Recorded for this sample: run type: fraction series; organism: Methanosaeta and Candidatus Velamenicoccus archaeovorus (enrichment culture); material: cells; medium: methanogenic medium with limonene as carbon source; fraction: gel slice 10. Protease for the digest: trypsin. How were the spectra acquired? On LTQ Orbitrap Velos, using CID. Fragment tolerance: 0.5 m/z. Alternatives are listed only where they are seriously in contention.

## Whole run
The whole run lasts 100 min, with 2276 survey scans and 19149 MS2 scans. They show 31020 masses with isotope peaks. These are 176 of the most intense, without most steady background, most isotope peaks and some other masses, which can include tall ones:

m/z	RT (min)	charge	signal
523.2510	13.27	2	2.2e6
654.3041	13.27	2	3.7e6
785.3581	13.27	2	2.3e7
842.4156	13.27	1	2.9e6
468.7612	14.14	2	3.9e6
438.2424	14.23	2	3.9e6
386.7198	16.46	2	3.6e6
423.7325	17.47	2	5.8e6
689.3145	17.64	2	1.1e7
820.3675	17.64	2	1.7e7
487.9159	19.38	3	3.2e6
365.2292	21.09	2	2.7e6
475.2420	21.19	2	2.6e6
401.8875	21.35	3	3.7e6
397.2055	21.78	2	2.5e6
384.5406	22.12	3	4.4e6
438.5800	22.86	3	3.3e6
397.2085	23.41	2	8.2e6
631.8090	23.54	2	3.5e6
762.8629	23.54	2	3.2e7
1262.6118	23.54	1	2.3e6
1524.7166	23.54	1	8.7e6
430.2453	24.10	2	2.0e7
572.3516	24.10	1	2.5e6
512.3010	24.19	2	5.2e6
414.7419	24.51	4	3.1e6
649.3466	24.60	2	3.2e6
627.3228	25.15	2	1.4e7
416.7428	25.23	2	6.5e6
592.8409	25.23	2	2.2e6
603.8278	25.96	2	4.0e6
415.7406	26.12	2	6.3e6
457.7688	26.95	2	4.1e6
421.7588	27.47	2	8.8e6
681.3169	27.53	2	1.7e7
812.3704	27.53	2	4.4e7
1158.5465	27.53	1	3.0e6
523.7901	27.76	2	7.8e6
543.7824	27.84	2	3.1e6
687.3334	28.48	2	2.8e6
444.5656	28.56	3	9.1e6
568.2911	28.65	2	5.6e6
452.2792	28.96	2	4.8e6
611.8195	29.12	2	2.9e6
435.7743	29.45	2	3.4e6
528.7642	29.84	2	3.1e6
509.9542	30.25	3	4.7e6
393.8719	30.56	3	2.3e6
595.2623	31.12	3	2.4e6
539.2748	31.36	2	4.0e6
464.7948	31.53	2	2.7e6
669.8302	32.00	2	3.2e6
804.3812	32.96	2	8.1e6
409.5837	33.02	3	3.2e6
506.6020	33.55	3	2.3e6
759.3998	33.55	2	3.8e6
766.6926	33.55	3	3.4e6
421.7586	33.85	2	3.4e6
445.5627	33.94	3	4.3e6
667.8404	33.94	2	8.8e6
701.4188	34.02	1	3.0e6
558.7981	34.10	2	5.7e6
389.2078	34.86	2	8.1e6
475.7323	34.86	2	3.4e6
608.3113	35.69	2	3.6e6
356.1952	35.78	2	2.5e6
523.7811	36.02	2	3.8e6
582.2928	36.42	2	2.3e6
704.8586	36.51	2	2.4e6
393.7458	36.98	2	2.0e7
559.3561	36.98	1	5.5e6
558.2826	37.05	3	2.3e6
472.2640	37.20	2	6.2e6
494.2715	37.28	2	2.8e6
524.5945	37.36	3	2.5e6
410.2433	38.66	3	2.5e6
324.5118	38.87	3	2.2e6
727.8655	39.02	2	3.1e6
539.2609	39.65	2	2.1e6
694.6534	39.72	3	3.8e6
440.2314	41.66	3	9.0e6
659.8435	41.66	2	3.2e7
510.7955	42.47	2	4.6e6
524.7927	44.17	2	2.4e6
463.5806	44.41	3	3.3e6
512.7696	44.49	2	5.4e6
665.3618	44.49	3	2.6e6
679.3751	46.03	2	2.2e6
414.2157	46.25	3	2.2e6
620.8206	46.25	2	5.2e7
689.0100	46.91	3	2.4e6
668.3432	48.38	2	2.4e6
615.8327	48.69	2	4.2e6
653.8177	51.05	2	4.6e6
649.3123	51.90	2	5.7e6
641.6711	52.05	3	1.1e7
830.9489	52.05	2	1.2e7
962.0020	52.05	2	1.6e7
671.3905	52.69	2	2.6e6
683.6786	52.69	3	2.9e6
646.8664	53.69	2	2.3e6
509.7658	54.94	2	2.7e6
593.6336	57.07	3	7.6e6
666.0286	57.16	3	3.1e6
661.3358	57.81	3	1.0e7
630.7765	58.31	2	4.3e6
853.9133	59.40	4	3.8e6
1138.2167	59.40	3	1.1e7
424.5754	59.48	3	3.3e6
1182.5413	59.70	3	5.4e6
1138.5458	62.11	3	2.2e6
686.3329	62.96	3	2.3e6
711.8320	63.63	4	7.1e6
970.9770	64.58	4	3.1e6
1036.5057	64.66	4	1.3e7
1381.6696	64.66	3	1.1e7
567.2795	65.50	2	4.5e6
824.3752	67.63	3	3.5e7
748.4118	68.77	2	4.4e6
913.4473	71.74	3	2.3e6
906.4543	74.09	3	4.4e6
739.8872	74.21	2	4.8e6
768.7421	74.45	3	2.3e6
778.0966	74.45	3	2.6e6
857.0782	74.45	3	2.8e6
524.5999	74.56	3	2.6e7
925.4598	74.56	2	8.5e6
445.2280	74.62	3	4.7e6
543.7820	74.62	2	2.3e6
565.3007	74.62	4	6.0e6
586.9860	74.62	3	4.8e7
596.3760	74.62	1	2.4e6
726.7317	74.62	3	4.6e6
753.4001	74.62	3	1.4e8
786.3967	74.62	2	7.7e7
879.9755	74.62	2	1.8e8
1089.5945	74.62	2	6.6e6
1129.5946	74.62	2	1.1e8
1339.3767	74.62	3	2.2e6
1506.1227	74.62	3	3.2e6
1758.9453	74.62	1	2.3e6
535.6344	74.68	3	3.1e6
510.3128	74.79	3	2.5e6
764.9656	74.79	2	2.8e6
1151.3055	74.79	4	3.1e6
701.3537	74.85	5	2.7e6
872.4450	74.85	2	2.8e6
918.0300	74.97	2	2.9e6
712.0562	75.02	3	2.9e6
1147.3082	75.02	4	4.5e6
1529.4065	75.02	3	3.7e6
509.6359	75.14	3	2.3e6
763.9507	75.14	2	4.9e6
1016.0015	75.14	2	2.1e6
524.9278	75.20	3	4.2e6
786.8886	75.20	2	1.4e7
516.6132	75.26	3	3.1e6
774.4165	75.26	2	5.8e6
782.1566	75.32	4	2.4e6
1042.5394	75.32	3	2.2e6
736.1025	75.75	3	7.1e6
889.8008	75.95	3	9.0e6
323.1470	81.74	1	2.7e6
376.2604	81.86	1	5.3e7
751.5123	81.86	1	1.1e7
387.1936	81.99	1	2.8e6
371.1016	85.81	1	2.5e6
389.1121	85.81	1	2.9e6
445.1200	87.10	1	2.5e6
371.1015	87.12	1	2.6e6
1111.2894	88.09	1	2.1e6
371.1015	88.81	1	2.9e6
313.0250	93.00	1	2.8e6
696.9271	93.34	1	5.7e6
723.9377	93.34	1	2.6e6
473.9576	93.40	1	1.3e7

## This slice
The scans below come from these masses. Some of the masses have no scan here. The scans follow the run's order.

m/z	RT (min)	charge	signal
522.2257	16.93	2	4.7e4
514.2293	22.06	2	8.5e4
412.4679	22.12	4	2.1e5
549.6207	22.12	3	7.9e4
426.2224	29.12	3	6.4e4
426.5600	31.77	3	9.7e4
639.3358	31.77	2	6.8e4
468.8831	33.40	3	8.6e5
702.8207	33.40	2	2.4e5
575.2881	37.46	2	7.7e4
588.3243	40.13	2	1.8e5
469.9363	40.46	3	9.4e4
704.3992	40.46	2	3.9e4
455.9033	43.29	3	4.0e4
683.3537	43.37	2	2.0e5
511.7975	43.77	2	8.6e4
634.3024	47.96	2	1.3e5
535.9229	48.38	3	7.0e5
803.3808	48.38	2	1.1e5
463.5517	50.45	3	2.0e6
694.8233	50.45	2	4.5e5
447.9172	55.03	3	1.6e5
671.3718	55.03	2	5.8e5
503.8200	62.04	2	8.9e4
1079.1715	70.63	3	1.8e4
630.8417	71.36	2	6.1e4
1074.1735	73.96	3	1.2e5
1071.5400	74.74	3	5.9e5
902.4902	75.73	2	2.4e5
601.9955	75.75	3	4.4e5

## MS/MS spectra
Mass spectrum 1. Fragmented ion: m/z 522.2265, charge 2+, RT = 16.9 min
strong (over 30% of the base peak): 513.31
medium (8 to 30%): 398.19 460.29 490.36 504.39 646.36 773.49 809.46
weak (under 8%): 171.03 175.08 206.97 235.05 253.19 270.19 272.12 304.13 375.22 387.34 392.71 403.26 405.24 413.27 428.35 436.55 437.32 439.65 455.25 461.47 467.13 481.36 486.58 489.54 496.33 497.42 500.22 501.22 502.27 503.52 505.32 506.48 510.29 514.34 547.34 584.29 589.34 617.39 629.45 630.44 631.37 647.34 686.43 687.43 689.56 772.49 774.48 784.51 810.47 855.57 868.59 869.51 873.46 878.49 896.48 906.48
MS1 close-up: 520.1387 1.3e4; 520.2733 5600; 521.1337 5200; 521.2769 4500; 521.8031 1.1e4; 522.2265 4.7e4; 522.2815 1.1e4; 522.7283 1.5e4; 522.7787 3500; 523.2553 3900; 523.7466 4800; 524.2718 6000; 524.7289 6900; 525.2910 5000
Assignment: M(ox)SYGEGVER [confident]
Peak identities:
| m/z | ion |
|---|---|
| 175.08 | y1+ |
| 235.05 | b2+ |
| 304.13 | y2+ |
| 398.19 | b3+ |
| 403.26 | y3+ |
| 405.24 | y7++ |
| 455.25 | b4+ |
| 460.29 | y4+ |
| 461.47 | y4+ isotope |
| 513.31 | p-H2O++ |
| 584.29 | b5+ |
| 589.34 | y5+ |
| 646.36 | y6+ |
| 647.34 | y6+ isotope |
| 809.46 | y7+ |
| 810.47 | y7+ isotope |
| 896.48 | y8+ |

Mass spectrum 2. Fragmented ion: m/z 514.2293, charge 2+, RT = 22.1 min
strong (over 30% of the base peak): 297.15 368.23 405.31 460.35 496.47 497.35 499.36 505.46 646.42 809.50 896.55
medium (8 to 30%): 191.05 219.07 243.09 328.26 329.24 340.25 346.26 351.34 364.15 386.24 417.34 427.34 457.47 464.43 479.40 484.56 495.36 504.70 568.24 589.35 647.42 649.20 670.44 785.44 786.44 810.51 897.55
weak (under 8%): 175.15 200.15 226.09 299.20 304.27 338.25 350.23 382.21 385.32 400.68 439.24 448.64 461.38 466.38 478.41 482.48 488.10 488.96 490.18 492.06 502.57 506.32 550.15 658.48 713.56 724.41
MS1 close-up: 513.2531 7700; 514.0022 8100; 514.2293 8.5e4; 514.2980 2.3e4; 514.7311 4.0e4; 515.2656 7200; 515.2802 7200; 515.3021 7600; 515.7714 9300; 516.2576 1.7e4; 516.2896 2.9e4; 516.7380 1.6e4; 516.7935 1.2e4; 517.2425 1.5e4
Compared with scan 1, the neutral mass is about 15.99 Da lighter. The peaks in common include scan 1's y1+, y2+, y4+, y5+, y6+, y7+, y7++ and y8+. Moved by the same mass: that scan's b2+ to 219.07, b3+ to 382.21, b4+ to 439.24, b5+ to 568.24.
Assignment: MSYGEGVER [confident]
Peak identities:
| m/z | ion |
|---|---|
| 175.15 | y1+ |
| 191.05 | a2+ |
| 219.07 | b2+ |
| 304.27 | y2+ |
| 364.15 | b3-H2O+ |
| 382.21 | b3+ |
| 385.32 | y3-H2O+ |
| 386.24 | y3-NH3+ |
| 405.31 | y7++ |
| 439.24 | b4+ |
| 460.35 | y4+ |
| 461.38 | y4+ isotope |
| 505.46 | p-H2O++ |
| 568.24 | b5+ |
| 589.35 | y5+ |
| 646.42 | y6+ |
| 647.42 | y6+ isotope |
| 724.41 | b7+ |
| 809.50 | y7+ |
| 810.51 | y7+ isotope |
| 896.55 | y8+ |
| 897.55 | y8+ isotope |

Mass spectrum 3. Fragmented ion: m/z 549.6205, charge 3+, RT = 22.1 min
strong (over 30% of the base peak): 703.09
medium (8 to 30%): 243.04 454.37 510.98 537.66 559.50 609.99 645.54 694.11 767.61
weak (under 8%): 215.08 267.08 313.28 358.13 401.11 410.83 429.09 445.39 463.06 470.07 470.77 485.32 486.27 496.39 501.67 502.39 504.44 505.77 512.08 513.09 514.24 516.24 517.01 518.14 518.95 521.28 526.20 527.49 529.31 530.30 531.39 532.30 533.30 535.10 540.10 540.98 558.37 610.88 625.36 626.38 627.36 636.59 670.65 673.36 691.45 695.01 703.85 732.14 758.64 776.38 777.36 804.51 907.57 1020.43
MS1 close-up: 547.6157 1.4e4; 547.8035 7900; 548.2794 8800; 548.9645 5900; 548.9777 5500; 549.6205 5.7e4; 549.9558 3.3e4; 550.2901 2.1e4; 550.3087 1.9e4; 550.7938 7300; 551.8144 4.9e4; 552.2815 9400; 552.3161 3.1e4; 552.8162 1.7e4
Assignment: IEDATPIPHDGTKPR [confident]
Peak identities:
| m/z | ion |
|---|---|
| 243.04 | b2+ |
| 358.13 | b3+ |
| 429.09 | b4+ |
| 445.39 | y8-H2O++ |
| 454.37 | y8++ |
| 510.98 | y9++ |
| 530.30 | b5+ |
| 558.37 | y5+ |
| 559.50 | y10++ |
| 609.99 | y11++ |
| 645.54 | y12++ |
| 673.36 | y6+ |
| 694.11 | y13-H2O++ |
| 703.09 | y13++ |
| 767.61 | y14++ |

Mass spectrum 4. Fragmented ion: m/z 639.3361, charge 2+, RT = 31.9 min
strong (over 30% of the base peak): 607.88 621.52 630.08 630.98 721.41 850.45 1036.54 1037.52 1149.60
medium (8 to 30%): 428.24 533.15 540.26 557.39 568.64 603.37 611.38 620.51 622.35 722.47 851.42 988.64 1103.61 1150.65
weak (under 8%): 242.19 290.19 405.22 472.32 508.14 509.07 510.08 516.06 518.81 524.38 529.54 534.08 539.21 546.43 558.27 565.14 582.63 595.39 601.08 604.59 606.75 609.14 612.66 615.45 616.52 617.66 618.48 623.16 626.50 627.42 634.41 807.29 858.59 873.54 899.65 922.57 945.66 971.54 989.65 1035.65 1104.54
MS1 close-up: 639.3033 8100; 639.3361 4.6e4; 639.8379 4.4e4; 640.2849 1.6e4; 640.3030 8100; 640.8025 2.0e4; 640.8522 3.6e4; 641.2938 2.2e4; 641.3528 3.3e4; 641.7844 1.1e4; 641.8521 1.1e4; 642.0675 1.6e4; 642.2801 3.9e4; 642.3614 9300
Assignment: KLWESTQMVR [confident]
Peak identities:
| m/z | ion |
|---|---|
| 242.19 | b2+ |
| 405.22 | y3+ |
| 428.24 | b3+ |
| 518.81 | y8++ |
| 533.15 | y4+ |
| 540.26 | b4-NH3+ |
| 557.39 | b4+ |
| 558.27 | b4+ isotope |
| 626.50 | b5-H2O+ |
| 627.42 | b5-NH3+ |
| 630.08 | p-H2O++ |
| 634.41 | y5+ |
| 721.41 | y6+ |
| 722.47 | y6+ isotope |
| 850.45 | y7+ |
| 851.42 | y7+ isotope |
| 873.54 | b7+ |
| 1036.54 | y8+ |
| 1037.52 | y8+ isotope |
| 1103.61 | b9+ |
| 1104.54 | b9+ isotope |
| 1149.60 | y9+ |
| 1150.65 | y9+ isotope |

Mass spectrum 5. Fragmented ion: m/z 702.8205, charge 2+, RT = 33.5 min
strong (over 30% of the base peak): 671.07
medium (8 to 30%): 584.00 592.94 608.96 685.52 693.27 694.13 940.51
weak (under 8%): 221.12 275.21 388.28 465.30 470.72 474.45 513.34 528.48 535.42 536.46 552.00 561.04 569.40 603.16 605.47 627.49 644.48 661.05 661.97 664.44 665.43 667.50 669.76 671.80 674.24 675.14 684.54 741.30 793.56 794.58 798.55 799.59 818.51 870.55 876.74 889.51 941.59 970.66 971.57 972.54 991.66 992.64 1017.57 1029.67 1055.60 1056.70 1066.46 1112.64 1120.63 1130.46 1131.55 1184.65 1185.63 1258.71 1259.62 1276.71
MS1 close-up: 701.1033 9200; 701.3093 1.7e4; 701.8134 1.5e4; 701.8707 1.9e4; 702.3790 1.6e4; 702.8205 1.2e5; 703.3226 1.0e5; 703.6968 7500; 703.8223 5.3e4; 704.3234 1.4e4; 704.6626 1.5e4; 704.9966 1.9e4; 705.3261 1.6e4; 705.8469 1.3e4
Assignment: GYEDM(ox)EEFLKK [confident]
Peak identities:
| m/z | ion |
|---|---|
| 221.12 | b2+ |
| 528.48 | y8++ |
| 535.42 | y4+ |
| 536.46 | y4+ isotope |
| 584.00 | y9-H2O++ |
| 592.94 | y9++ |
| 664.44 | y5+ |
| 665.43 | y5+ isotope |
| 694.13 | p-H2O++ |
| 741.30 | b6+ |
| 793.56 | y6+ |
| 794.58 | y6+ isotope |
| 940.51 | y7+ |
| 941.59 | y7+ isotope |
| 1055.60 | y8+ |
| 1056.70 | y8+ isotope |
| 1130.46 | b9+ |
| 1131.55 | b9+ isotope |
| 1184.65 | y9+ |
| 1185.63 | y9+ isotope |

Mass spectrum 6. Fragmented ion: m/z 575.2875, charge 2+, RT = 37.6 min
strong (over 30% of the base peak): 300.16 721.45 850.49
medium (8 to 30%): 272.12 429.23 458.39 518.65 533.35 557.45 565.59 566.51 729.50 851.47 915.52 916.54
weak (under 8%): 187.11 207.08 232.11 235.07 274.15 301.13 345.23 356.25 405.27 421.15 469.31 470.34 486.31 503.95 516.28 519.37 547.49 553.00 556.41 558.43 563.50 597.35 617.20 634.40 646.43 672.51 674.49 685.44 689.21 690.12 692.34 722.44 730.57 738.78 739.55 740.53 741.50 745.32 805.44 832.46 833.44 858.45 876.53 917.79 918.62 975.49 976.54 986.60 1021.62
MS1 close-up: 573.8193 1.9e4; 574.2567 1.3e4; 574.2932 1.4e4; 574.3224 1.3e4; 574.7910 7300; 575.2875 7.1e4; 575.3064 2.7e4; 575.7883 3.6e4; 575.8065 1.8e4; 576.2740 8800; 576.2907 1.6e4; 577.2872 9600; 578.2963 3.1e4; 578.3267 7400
Against scan 4, the neutral mass is about 128.10 Da lighter. Shared peaks include scan 4's y3+, y4+, y5+, y6+, y7+ and y8++. Moved by the same mass: that scan's b3+ to 300.16 (b2+ here), b4+ to 429.23 (b3+ here), b7+ to 745.32 (b6+ here), b9+ to 975.49 (b8+ here).
Assignment: LWESTQMVR [confident]
Peak identities:
| m/z | ion |
|---|---|
| 272.12 | a2+ |
| 274.15 | y2+ |
| 300.16 | b2+ |
| 405.27 | y3+ |
| 429.23 | b3+ |
| 518.65 | y8++ |
| 533.35 | y4+ |
| 566.51 | p-H2O++ |
| 634.40 | y5+ |
| 721.45 | y6+ |
| 722.44 | y6+ isotope |
| 745.32 | b6+ |
| 832.46 | y7-H2O+ |
| 850.49 | y7+ |
| 851.47 | y7+ isotope |
| 858.45 | b7-H2O+ |
| 876.53 | b7+ |
| 975.49 | b8+ |
| 976.54 | b8+ isotope |

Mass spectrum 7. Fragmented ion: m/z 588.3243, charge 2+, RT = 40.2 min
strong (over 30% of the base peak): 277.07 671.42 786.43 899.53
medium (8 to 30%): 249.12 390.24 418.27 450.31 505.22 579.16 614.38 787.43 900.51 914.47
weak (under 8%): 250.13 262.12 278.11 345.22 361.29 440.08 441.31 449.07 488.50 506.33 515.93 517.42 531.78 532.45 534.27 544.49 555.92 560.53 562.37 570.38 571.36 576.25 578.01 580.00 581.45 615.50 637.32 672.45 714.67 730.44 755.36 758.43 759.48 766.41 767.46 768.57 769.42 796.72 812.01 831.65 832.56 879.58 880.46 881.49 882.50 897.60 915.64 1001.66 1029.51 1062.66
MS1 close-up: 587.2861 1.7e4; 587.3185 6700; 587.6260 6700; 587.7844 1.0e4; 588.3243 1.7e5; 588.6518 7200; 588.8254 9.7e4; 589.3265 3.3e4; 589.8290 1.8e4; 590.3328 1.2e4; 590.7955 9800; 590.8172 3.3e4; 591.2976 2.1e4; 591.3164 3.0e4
Assignment: IYIDGPVGVSR [confident]
Peak identities:
| m/z | ion |
|---|---|
| 249.12 | a2+ |
| 262.12 | y2+ |
| 277.07 | b2+ |
| 390.24 | b3+ |
| 418.27 | y4+ |
| 450.31 | y9++ |
| 505.22 | b4+ |
| 506.33 | b4+ isotope |
| 531.78 | y10++ |
| 534.27 | a5+ |
| 562.37 | b5+ |
| 579.16 | p-H2O++ |
| 614.38 | y6+ |
| 615.50 | y6+ isotope |
| 671.42 | y7+ |
| 672.45 | y7+ isotope |
| 758.43 | b7+ |
| 759.48 | b7+ isotope |
| 769.42 | y8-NH3+ |
| 786.43 | y8+ |
| 787.43 | y8+ isotope |
| 881.49 | y9-H2O+ |
| 899.53 | y9+ |
| 900.51 | y9+ isotope |
| 914.47 | b9+ |
| 915.64 | b9+ isotope |
| 1062.66 | y10+ |

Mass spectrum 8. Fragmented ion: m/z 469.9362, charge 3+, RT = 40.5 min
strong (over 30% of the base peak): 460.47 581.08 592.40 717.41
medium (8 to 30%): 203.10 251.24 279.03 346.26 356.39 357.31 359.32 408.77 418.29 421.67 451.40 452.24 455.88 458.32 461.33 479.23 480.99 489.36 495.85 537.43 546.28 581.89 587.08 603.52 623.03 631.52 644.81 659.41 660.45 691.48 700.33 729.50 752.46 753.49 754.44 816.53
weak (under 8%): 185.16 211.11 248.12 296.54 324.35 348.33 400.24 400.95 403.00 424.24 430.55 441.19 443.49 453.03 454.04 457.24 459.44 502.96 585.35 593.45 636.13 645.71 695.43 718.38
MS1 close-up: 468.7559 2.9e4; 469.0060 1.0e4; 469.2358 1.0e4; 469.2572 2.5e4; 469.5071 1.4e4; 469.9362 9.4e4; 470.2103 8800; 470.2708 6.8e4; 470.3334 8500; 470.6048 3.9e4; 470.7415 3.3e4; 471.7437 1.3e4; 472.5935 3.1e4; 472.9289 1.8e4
Assignment: HLDILVNNAGITK [confident]
Peak identities:
| m/z | ion |
|---|---|
| 248.12 | y2+ |
| 251.24 | b2+ |
| 346.26 | b6++ |
| 359.32 | y7++ |
| 408.77 | y8++ |
| 418.29 | y4+ |
| 460.47 | b8++ |
| 479.23 | b4+ |
| 489.36 | y5+ |
| 495.85 | b9++ |
| 581.08 | b11++ |
| 585.35 | y6-H2O+ |
| 592.40 | b5+ |
| 593.45 | b5+ isotope |
| 603.52 | y6+ |
| 631.52 | b12++ |
| 636.13 | y12++ |
| 691.48 | b6+ |
| 717.41 | y7+ |
| 718.38 | y7+ isotope |
| 816.53 | y8+ |

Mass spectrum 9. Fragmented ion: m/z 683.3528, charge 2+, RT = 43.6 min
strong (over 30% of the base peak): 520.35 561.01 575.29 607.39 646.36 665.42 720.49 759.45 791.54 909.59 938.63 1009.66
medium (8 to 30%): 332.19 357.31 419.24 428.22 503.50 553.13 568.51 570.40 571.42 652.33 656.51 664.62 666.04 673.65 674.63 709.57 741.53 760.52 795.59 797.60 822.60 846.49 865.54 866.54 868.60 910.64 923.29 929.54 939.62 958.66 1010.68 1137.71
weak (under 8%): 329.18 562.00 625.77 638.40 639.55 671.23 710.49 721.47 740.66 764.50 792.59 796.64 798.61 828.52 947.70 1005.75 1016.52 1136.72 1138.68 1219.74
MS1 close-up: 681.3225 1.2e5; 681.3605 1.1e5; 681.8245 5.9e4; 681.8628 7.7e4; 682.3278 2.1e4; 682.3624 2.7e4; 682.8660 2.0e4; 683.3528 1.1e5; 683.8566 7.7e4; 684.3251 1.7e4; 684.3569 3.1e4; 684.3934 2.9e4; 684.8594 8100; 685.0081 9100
Assignment: AGDIAFAISTSGGAK [confident]
Peak identities:
| m/z | ion |
|---|---|
| 329.18 | a4+ |
| 332.19 | y4+ |
| 357.31 | b4+ |
| 419.24 | y5+ |
| 428.22 | b5+ |
| 520.35 | y6+ |
| 575.29 | b6+ |
| 607.39 | y7+ |
| 646.36 | b7+ |
| 720.49 | y8+ |
| 721.47 | y8+ isotope |
| 741.53 | b8-H2O+ |
| 759.45 | b8+ |
| 760.52 | b8+ isotope |
| 791.54 | y9+ |
| 792.59 | y9+ isotope |
| 828.52 | b9-H2O+ |
| 846.49 | b9+ |
| 929.54 | b10-H2O+ |
| 938.63 | y10+ |
| 939.62 | y10+ isotope |
| 947.70 | b10+ |
| 1009.66 | y11+ |
| 1010.68 | y11+ isotope |
| 1016.52 | b11-H2O+ |

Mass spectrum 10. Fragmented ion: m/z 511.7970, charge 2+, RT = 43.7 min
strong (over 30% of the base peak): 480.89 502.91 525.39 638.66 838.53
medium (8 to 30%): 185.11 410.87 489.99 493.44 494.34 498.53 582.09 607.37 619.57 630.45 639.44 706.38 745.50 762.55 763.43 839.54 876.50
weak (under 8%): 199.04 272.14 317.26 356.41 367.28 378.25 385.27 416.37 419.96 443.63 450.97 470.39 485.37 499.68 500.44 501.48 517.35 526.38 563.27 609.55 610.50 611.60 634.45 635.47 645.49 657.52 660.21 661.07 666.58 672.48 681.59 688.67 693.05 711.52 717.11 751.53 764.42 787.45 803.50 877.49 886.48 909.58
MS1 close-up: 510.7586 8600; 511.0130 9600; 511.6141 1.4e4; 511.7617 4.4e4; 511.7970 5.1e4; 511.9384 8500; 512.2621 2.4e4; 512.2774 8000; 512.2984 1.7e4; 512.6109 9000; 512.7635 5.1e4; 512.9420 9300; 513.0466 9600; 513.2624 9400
Assignment: IASLIFSSGK [confident]
Peak identities:
| m/z | ion |
|---|---|
| 185.11 | b2+ |
| 272.14 | b3+ |
| 367.28 | b4-H2O+ |
| 378.25 | y4+ |
| 385.27 | b4+ |
| 410.87 | y8-H2O++ |
| 498.53 | b5+ |
| 502.91 | p-H2O++ |
| 525.39 | y5+ |
| 526.38 | y5+ isotope |
| 638.66 | y6+ |
| 645.49 | b6+ |
| 751.53 | y7+ |
| 838.53 | y8+ |
| 839.54 | y8+ isotope |
| 876.50 | b9+ |
| 877.49 | b9+ isotope |
| 909.58 | y9+ |

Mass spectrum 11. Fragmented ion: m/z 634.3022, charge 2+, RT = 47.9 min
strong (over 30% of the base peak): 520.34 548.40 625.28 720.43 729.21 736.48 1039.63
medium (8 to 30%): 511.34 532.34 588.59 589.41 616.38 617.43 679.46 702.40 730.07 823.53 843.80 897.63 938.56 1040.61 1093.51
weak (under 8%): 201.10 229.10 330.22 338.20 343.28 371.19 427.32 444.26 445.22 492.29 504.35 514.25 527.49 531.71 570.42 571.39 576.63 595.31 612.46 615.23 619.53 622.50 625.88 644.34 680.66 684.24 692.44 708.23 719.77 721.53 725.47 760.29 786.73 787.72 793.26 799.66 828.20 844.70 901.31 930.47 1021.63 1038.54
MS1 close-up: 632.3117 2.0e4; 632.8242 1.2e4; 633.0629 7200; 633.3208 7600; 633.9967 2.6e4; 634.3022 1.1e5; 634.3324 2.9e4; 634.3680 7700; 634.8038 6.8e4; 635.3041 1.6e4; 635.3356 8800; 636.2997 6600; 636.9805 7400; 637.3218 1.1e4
Assignment: DITDSGMPLYR [confident]
Peak identities:
| m/z | ion |
|---|---|
| 229.10 | b2+ |
| 330.22 | b3+ |
| 338.20 | y2+ |
| 427.32 | b4-H2O+ |
| 504.35 | a5+ |
| 511.34 | y9-H2O++ |
| 514.25 | b5-H2O+ |
| 520.34 | y9++ |
| 532.34 | b5+ |
| 548.40 | y4+ |
| 571.39 | b6-H2O+ |
| 625.28 | p-H2O++ |
| 679.46 | y5+ |
| 680.66 | y5+ isotope |
| 692.44 | a7+ |
| 702.40 | b7-H2O+ |
| 720.43 | b7+ |
| 721.53 | b7+ isotope |
| 736.48 | y6+ |
| 823.53 | y7+ |
| 930.47 | b9+ |
| 938.56 | y8+ |
| 1021.63 | y9-H2O+ |
| 1039.63 | y9+ |
| 1040.61 | y9+ isotope |
| 1093.51 | b10+ |

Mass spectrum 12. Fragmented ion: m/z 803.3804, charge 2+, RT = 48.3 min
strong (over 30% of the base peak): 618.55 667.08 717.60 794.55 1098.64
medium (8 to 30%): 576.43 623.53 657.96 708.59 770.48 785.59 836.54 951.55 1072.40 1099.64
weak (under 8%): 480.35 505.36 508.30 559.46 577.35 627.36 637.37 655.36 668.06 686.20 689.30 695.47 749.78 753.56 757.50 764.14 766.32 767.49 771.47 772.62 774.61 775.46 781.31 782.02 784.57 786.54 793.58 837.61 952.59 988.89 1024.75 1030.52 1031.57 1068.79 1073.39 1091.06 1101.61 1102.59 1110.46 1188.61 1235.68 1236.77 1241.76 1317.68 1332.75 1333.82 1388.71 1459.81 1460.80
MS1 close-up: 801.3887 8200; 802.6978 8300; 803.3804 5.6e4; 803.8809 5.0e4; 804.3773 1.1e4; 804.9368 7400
Assignment: GDTPHFDFIASEAAK [confident]
Peak identities:
| m/z | ion |
|---|---|
| 480.35 | a5+ |
| 505.36 | y5+ |
| 508.30 | b5+ |
| 576.43 | y6+ |
| 618.55 | y11++ |
| 627.36 | a6+ |
| 637.37 | b6-H2O+ |
| 655.36 | b6+ |
| 657.96 | y12-H2O++ |
| 667.08 | y12++ |
| 708.59 | y13-H2O++ |
| 717.60 | y13++ |
| 770.48 | b7+ |
| 771.47 | b7+ isotope |
| 794.55 | p-H2O++ |
| 836.54 | y8+ |
| 837.61 | y8+ isotope |
| 951.55 | y9+ |
| 952.59 | y9+ isotope |
| 1030.52 | b9+ |
| 1031.57 | b9+ isotope |
| 1098.64 | y10+ |
| 1099.64 | y10+ isotope |
| 1101.61 | b10+ |
| 1102.59 | b10+ isotope |
| 1188.61 | b11+ |
| 1235.68 | y11+ |
| 1236.77 | y11+ isotope |
| 1317.68 | b12+ |
| 1332.75 | y12+ |
| 1388.71 | b13+ |
| 1459.81 | b14+ |
| 1460.80 | b14+ isotope |

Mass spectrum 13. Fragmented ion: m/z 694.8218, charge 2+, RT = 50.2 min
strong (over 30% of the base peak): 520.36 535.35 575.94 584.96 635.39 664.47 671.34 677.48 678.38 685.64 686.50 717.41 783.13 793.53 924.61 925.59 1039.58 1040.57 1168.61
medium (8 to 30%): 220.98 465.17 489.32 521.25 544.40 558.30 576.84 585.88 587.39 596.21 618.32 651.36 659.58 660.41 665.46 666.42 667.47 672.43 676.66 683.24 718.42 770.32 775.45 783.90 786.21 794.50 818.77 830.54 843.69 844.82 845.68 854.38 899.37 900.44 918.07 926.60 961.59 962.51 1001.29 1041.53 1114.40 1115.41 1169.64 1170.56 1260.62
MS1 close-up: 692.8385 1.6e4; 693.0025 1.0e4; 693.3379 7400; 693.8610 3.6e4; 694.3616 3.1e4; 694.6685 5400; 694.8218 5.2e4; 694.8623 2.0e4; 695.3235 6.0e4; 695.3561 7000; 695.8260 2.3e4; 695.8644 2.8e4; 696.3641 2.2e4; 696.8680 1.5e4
Against scan 5, the neutral mass is about 16.00 Da lighter. Shared peaks include scan 5's y4+, y5+ and y6+. Shifted by that mass, divided by the ion's charge: that scan's b9+ to 1114.40, y7+ to 924.61, y8+ to 1039.58, y8++ to 520.36, y9+ to 1168.61.
Assignment: GYEDMEEFLKK [confident]
Peak identities:
| m/z | ion |
|---|---|
| 465.17 | b4+ |
| 520.36 | y8++ |
| 535.35 | y4+ |
| 584.96 | y9++ |
| 596.21 | b5+ |
| 664.47 | y5+ |
| 665.46 | y5+ isotope |
| 666.42 | y10++ |
| 685.64 | p-H2O++ |
| 775.45 | y6-H2O+ |
| 793.53 | y6+ |
| 794.50 | y6+ isotope |
| 854.38 | b7+ |
| 924.61 | y7+ |
| 1001.29 | b8+ |
| 1039.58 | y8+ |
| 1040.57 | y8+ isotope |
| 1114.40 | b9+ |
| 1115.41 | b9+ isotope |
| 1168.61 | y9+ |
| 1169.64 | y9+ isotope |

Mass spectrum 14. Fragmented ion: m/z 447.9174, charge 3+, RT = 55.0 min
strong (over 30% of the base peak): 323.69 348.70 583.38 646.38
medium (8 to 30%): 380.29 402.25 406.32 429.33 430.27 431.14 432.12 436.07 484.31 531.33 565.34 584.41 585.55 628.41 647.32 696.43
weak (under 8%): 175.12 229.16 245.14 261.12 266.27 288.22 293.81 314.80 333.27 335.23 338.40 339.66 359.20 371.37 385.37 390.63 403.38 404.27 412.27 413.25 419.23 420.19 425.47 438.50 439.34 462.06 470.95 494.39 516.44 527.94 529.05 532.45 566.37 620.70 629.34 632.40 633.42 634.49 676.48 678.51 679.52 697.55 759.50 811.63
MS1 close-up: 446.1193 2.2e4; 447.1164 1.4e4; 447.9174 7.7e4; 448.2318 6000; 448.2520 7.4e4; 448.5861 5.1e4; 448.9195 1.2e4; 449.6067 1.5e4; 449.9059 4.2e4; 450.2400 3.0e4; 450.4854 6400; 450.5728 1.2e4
Assignment: QLIEVIDENIR [confident]
Peak identities:
| m/z | ion |
|---|---|
| 175.12 | y1+ |
| 288.22 | y2+ |
| 323.69 | y5++ |
| 348.70 | b6++ |
| 380.29 | y6++ |
| 402.25 | y3+ |
| 403.38 | y3+ isotope |
| 406.32 | b7++ |
| 484.31 | b4+ |
| 494.39 | y8++ |
| 531.33 | y4+ |
| 532.45 | y4+ isotope |
| 565.34 | b5-H2O+ |
| 583.38 | b5+ |
| 646.38 | y5+ |
| 647.32 | y5+ isotope |
| 696.43 | b6+ |
| 697.55 | b6+ isotope |
| 759.50 | y6+ |
| 811.63 | b7+ |

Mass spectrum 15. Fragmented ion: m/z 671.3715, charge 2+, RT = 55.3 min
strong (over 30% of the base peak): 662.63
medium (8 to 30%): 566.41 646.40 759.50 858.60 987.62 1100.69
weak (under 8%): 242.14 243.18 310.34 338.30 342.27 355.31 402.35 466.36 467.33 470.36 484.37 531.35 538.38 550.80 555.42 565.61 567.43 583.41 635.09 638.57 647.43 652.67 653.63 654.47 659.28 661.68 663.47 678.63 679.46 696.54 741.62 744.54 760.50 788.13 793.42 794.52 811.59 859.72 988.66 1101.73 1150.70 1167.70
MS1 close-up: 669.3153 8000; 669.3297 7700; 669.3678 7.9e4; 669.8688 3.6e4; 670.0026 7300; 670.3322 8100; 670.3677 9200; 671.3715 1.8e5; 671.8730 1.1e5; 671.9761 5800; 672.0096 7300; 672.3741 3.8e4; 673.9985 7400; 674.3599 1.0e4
Same neutral mass as scan 14, in a different charge state and at about the same time. Recurring here: that scan's b5+, b6+, y3+, y4+, y5+ and y6+.
Assignment: QLIEVIDENIR [confident]
Peak identities:
| m/z | ion |
|---|---|
| 338.30 | b3-NH3+ |
| 355.31 | b3+ |
| 402.35 | y3+ |
| 467.33 | b4-NH3+ |
| 531.35 | y4+ |
| 550.80 | y9++ |
| 566.41 | b5-NH3+ |
| 567.43 | b5-NH3+ isotope |
| 583.41 | b5+ |
| 646.40 | y5+ |
| 647.43 | y5+ isotope |
| 662.63 | p-H2O++ |
| 679.46 | b6-NH3+ |
| 696.54 | b6+ |
| 759.50 | y6+ |
| 760.50 | y6+ isotope |
| 858.60 | y7+ |
| 859.72 | y7+ isotope |
| 987.62 | y8+ |
| 988.66 | y8+ isotope |
| 1100.69 | y9+ |
| 1101.73 | y9+ isotope |
| 1167.70 | b10+ |

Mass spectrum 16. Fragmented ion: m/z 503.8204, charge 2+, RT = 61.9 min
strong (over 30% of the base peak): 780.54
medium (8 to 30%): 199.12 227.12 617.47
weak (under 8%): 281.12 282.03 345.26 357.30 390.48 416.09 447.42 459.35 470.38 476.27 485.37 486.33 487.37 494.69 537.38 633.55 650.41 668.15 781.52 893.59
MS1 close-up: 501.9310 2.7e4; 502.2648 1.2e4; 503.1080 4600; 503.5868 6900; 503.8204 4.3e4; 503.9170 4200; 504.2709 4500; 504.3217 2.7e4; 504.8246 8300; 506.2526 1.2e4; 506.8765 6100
Assignment: ILYFIPLK [confident]
Peak identities:
| m/z | ion |
|---|---|
| 199.12 | a2+ |
| 227.12 | b2+ |
| 357.30 | y3+ |
| 390.48 | b3+ |
| 470.38 | y4+ |
| 537.38 | b4+ |
| 617.47 | y5+ |
| 650.41 | b5+ |
| 780.54 | y6+ |
| 781.52 | y6+ isotope |
| 893.59 | y7+ |

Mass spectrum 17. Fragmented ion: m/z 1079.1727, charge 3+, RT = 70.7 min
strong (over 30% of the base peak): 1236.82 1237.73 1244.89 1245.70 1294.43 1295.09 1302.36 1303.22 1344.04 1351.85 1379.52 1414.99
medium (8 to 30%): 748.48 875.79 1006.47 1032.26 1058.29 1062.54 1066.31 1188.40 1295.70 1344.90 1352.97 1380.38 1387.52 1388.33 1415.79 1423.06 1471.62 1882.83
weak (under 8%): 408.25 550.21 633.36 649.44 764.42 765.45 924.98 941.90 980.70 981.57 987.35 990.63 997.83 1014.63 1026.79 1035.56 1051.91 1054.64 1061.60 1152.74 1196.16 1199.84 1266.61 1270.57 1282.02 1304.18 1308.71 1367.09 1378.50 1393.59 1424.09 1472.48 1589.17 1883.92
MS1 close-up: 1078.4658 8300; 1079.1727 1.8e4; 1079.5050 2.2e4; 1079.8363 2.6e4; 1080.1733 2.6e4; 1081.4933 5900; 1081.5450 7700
Assignment: M(ox)FLAAVDPSGANYGMTLGDAEKDDVIFESR [probable]
Peak identities:
| m/z | ion |
|---|---|
| 408.25 | b3+ |
| 550.21 | b5+ |
| 633.36 | y5-H2O+ |
| 649.44 | b6+ |
| 764.42 | b7+ |
| 941.90 | y17++ |
| 987.35 | b10-H2O+ |
| 1014.63 | y18-H2O++ |
| 1188.40 | y22++ |
| 1236.82 | y23++ |
| 1294.43 | y24++ |
| 1308.71 | y11+ |
| 1344.04 | y25++ |
| 1379.52 | y26++ |
| 1393.59 | b14-NH3+ |
| 1414.99 | y27++ |
| 1423.06 | b27++ |
| 1471.62 | y28++ |
| 1882.83 | y17+ |
| 1883.92 | y17+ isotope |

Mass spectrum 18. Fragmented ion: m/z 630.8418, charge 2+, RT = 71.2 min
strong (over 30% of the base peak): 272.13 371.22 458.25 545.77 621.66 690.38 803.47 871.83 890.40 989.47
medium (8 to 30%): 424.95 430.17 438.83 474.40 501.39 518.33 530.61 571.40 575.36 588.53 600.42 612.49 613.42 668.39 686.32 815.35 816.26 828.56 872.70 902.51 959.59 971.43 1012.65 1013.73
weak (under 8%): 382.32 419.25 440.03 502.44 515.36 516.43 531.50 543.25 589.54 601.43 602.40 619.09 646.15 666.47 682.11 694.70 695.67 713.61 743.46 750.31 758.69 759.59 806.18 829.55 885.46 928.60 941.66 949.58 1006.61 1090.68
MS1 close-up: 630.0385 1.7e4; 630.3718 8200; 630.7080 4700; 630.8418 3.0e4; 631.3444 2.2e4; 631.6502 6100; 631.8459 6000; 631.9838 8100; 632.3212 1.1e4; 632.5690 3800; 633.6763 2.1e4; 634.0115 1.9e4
Assignment: GIMGVIDGFVPR [confident]
Peak identities:
| m/z | ion |
|---|---|
| 272.13 | y2+ |
| 371.22 | y3+ |
| 430.17 | a5+ |
| 458.25 | b5+ |
| 501.39 | y4-NH3+ |
| 518.33 | y4+ |
| 545.77 | y10++ |
| 571.40 | b6+ |
| 575.36 | y5+ |
| 621.66 | p-H2O++ |
| 668.39 | b7-H2O+ |
| 686.32 | b7+ |
| 690.38 | y6+ |
| 743.46 | b8+ |
| 803.47 | y7+ |
| 885.46 | y8-NH3+ |
| 890.40 | b9+ |
| 902.51 | y8+ |
| 941.66 | y9-H2O+ |
| 959.59 | y9+ |
| 971.43 | b10-H2O+ |
| 989.47 | b10+ |
| 1090.68 | y10+ |

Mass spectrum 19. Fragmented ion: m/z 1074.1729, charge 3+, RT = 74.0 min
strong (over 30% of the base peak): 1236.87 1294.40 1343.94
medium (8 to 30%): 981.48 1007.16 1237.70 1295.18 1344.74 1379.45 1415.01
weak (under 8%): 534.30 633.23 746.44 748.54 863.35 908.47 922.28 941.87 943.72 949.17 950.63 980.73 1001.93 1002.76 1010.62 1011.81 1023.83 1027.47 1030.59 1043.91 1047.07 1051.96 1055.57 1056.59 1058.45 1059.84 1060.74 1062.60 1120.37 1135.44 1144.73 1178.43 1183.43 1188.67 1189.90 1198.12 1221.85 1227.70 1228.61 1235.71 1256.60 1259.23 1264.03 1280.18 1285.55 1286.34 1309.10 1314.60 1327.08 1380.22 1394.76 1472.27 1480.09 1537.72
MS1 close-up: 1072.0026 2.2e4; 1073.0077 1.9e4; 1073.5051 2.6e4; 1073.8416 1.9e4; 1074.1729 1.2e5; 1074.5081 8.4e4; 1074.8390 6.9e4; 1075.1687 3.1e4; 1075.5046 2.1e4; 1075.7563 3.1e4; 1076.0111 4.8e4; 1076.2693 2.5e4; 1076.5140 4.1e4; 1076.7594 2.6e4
Assignment: MFLAAVDPSGANYGMTLGDAEKDDVIFESR at M+1 [likely] or MFLAAVDPSGAN(deam)YGMTLGDAEKDDVIFESR [unlikely]
Peak identities, assuming the first:
| m/z | ion |
|---|---|
| 534.30 | b5+ |
| 748.54 | b7+ |
| 981.48 | y28+++ |
| 1056.59 | b21++ |
| 1144.73 | y21++ |
| 1235.71 | b24++ |
| 1236.87 | y23++ |
| 1294.40 | y24++ |
| 1343.94 | y25++ |
| 1379.45 | y26++ |
| 1394.76 | b14+ |
| 1415.01 | y27++ or b27++ |

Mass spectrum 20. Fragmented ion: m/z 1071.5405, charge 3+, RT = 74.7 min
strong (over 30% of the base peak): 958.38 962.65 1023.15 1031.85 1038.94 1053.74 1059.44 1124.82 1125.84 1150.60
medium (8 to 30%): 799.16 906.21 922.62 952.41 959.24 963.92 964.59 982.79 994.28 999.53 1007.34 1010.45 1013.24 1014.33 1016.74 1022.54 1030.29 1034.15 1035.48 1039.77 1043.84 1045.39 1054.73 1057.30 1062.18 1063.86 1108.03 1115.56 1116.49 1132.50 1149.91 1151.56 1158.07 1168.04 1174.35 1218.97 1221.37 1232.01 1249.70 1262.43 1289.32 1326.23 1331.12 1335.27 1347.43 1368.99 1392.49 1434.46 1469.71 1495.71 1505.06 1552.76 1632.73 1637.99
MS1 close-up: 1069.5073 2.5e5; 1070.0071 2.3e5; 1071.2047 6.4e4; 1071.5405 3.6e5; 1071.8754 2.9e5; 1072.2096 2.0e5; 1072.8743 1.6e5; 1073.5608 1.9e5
Assignment: GTYPDTTEVSVGPIELTTTWTPYTVNLAGK at M+1 [probable]
Peak identities:
| m/z | ion |
|---|---|
| 962.65 | y9+ |
| 964.59 | b9+ |
| 1031.85 | y19++ |
| 1124.82 | y21++ |
| 1125.84 | b21++ |
| 1132.50 | b11-H2O+ |
| 1150.60 | b11+ |
| 1151.56 | b11+ isotope |
| 1174.35 | y22++ or b22++ |
| 1249.70 | y11+ |
| 1289.32 | y24++ |
| 1505.06 | b28++ |
| 1552.76 | y14+ |

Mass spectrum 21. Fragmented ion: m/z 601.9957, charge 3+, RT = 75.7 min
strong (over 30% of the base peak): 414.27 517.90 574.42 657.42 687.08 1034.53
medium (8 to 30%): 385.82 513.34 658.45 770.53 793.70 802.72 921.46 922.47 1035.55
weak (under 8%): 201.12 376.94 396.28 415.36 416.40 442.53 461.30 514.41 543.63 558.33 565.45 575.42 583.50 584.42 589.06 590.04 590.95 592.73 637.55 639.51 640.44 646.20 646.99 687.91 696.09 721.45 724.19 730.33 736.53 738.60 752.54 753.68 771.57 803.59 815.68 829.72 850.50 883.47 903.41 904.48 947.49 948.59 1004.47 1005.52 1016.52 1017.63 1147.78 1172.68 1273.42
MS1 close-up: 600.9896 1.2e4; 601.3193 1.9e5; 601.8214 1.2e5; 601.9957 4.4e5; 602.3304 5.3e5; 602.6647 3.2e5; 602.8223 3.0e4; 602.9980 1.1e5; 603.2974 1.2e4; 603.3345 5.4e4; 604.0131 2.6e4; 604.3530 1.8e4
Assignment: TVEDLYEALIGSVPGIK [confident]
Peak identities:
| m/z | ion |
|---|---|
| 201.12 | b2+ |
| 376.94 | y8-H2O++ |
| 385.82 | y8++ |
| 414.27 | y4+ |
| 415.36 | y4+ isotope |
| 461.30 | b8++ |
| 513.34 | y5+ |
| 514.41 | y5+ isotope |
| 517.90 | b9++ |
| 558.33 | b5+ |
| 574.42 | b10++ |
| 637.55 | b12-H2O++ |
| 639.51 | y7-H2O+ |
| 640.44 | y7-H2O+ isotope |
| 657.42 | y7+ |
| 658.45 | y7+ isotope |
| 687.08 | b13-H2O++ |
| 696.09 | b13++ |
| 721.45 | b6+ |
| 752.54 | y8-H2O+ |
| 753.68 | y8-H2O+ isotope |
| 770.53 | y8+ |
| 771.57 | y8+ isotope |
| 793.70 | y15-H2O++ |
| 802.72 | y15++ |
| 829.72 | b16++ |
| 850.50 | b7+ |
| 903.41 | b8-H2O+ |
| 904.48 | b8-H2O+ isotope |
| 921.46 | b8+ |
| 922.47 | b8+ isotope |
| 1016.52 | b9-H2O+ |
| 1017.63 | b9-H2O+ isotope |
| 1034.53 | b9+ |
| 1035.55 | b9+ isotope |

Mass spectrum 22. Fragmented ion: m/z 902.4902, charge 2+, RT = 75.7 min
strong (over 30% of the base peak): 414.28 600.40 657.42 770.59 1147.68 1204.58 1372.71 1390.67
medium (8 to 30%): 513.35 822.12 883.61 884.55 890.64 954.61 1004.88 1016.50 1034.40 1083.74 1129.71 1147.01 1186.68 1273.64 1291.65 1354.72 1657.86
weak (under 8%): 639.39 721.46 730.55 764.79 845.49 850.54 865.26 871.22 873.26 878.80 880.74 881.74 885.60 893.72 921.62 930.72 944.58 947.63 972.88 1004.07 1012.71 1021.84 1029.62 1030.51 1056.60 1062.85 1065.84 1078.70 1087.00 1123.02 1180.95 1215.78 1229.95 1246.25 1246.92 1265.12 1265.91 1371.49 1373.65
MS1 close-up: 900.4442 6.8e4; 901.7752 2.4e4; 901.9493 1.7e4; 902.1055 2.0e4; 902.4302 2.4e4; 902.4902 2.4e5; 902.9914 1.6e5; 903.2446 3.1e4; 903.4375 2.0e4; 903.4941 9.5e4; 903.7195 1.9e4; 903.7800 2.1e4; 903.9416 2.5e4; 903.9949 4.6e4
The same neutral mass as scan 21, in a different charge state and at about the same time. Recurring here: that scan's b6+, b7+, b9+, y4+, y5+, y7+ and y8+.
Assignment: TVEDLYEALIGSVPGIK [confident]
Peak identities:
| m/z | ion |
|---|---|
| 414.28 | y4+ |
| 513.35 | y5+ |
| 600.40 | y6+ |
| 639.39 | y7-H2O+ |
| 657.42 | y7+ |
| 721.46 | b6+ |
| 770.59 | y8+ |
| 850.54 | b7+ |
| 883.61 | y9+ |
| 884.55 | y9+ isotope |
| 954.61 | y10+ |
| 1016.50 | b9-H2O+ |
| 1034.40 | b9+ |
| 1083.74 | y11+ |
| 1129.71 | b10-H2O+ |
| 1147.68 | b10+ |
| 1186.68 | b11-H2O+ |
| 1204.58 | b11+ |
| 1273.64 | b12-H2O+ |
| 1291.65 | b12+ |
| 1372.71 | b13-H2O+ |
| 1373.65 | b13-H2O+ isotope |
| 1390.67 | b13+ |
| 1657.86 | b16+ |

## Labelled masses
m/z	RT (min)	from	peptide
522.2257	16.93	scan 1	M(ox)SYGEGVER
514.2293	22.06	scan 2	MSYGEGVER
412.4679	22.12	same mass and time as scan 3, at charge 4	IEDATPIPHDGTKPR
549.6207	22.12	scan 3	IEDATPIPHDGTKPR
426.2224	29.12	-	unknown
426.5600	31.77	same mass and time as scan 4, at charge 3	KLWESTQMVR
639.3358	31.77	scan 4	KLWESTQMVR
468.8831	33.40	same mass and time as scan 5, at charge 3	GYEDM(ox)EEFLKK
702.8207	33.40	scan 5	GYEDM(ox)EEFLKK
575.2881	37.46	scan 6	LWESTQMVR
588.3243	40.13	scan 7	IYIDGPVGVSR
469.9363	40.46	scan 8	HLDILVNNAGITK
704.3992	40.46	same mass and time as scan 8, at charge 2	HLDILVNNAGITK
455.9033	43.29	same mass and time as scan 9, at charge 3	AGDIAFAISTSGGAK
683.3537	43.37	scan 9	AGDIAFAISTSGGAK
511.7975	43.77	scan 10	IASLIFSSGK
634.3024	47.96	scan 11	DITDSGMPLYR
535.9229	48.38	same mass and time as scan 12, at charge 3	GDTPHFDFIASEAAK
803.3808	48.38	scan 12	GDTPHFDFIASEAAK
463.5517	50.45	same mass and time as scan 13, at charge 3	GYEDMEEFLKK
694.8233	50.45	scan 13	GYEDMEEFLKK
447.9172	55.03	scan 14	QLIEVIDENIR
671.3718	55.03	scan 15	QLIEVIDENIR
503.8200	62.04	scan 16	ILYFIPLK
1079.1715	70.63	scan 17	M(ox)FLAAVDPSGANYGMTLGDAEKDDVIFESR
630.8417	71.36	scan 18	GIMGVIDGFVPR
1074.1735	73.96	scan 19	MFLAAVDPSGANYGMTLGDAEKDDVIFESR at M+1 (uncertain)
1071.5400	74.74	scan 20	GTYPDTTEVSVGPIELTTTWTPYTVNLAGK at M+1
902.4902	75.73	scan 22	TVEDLYEALIGSVPGIK
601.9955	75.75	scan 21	TVEDLYEALIGSVPGIK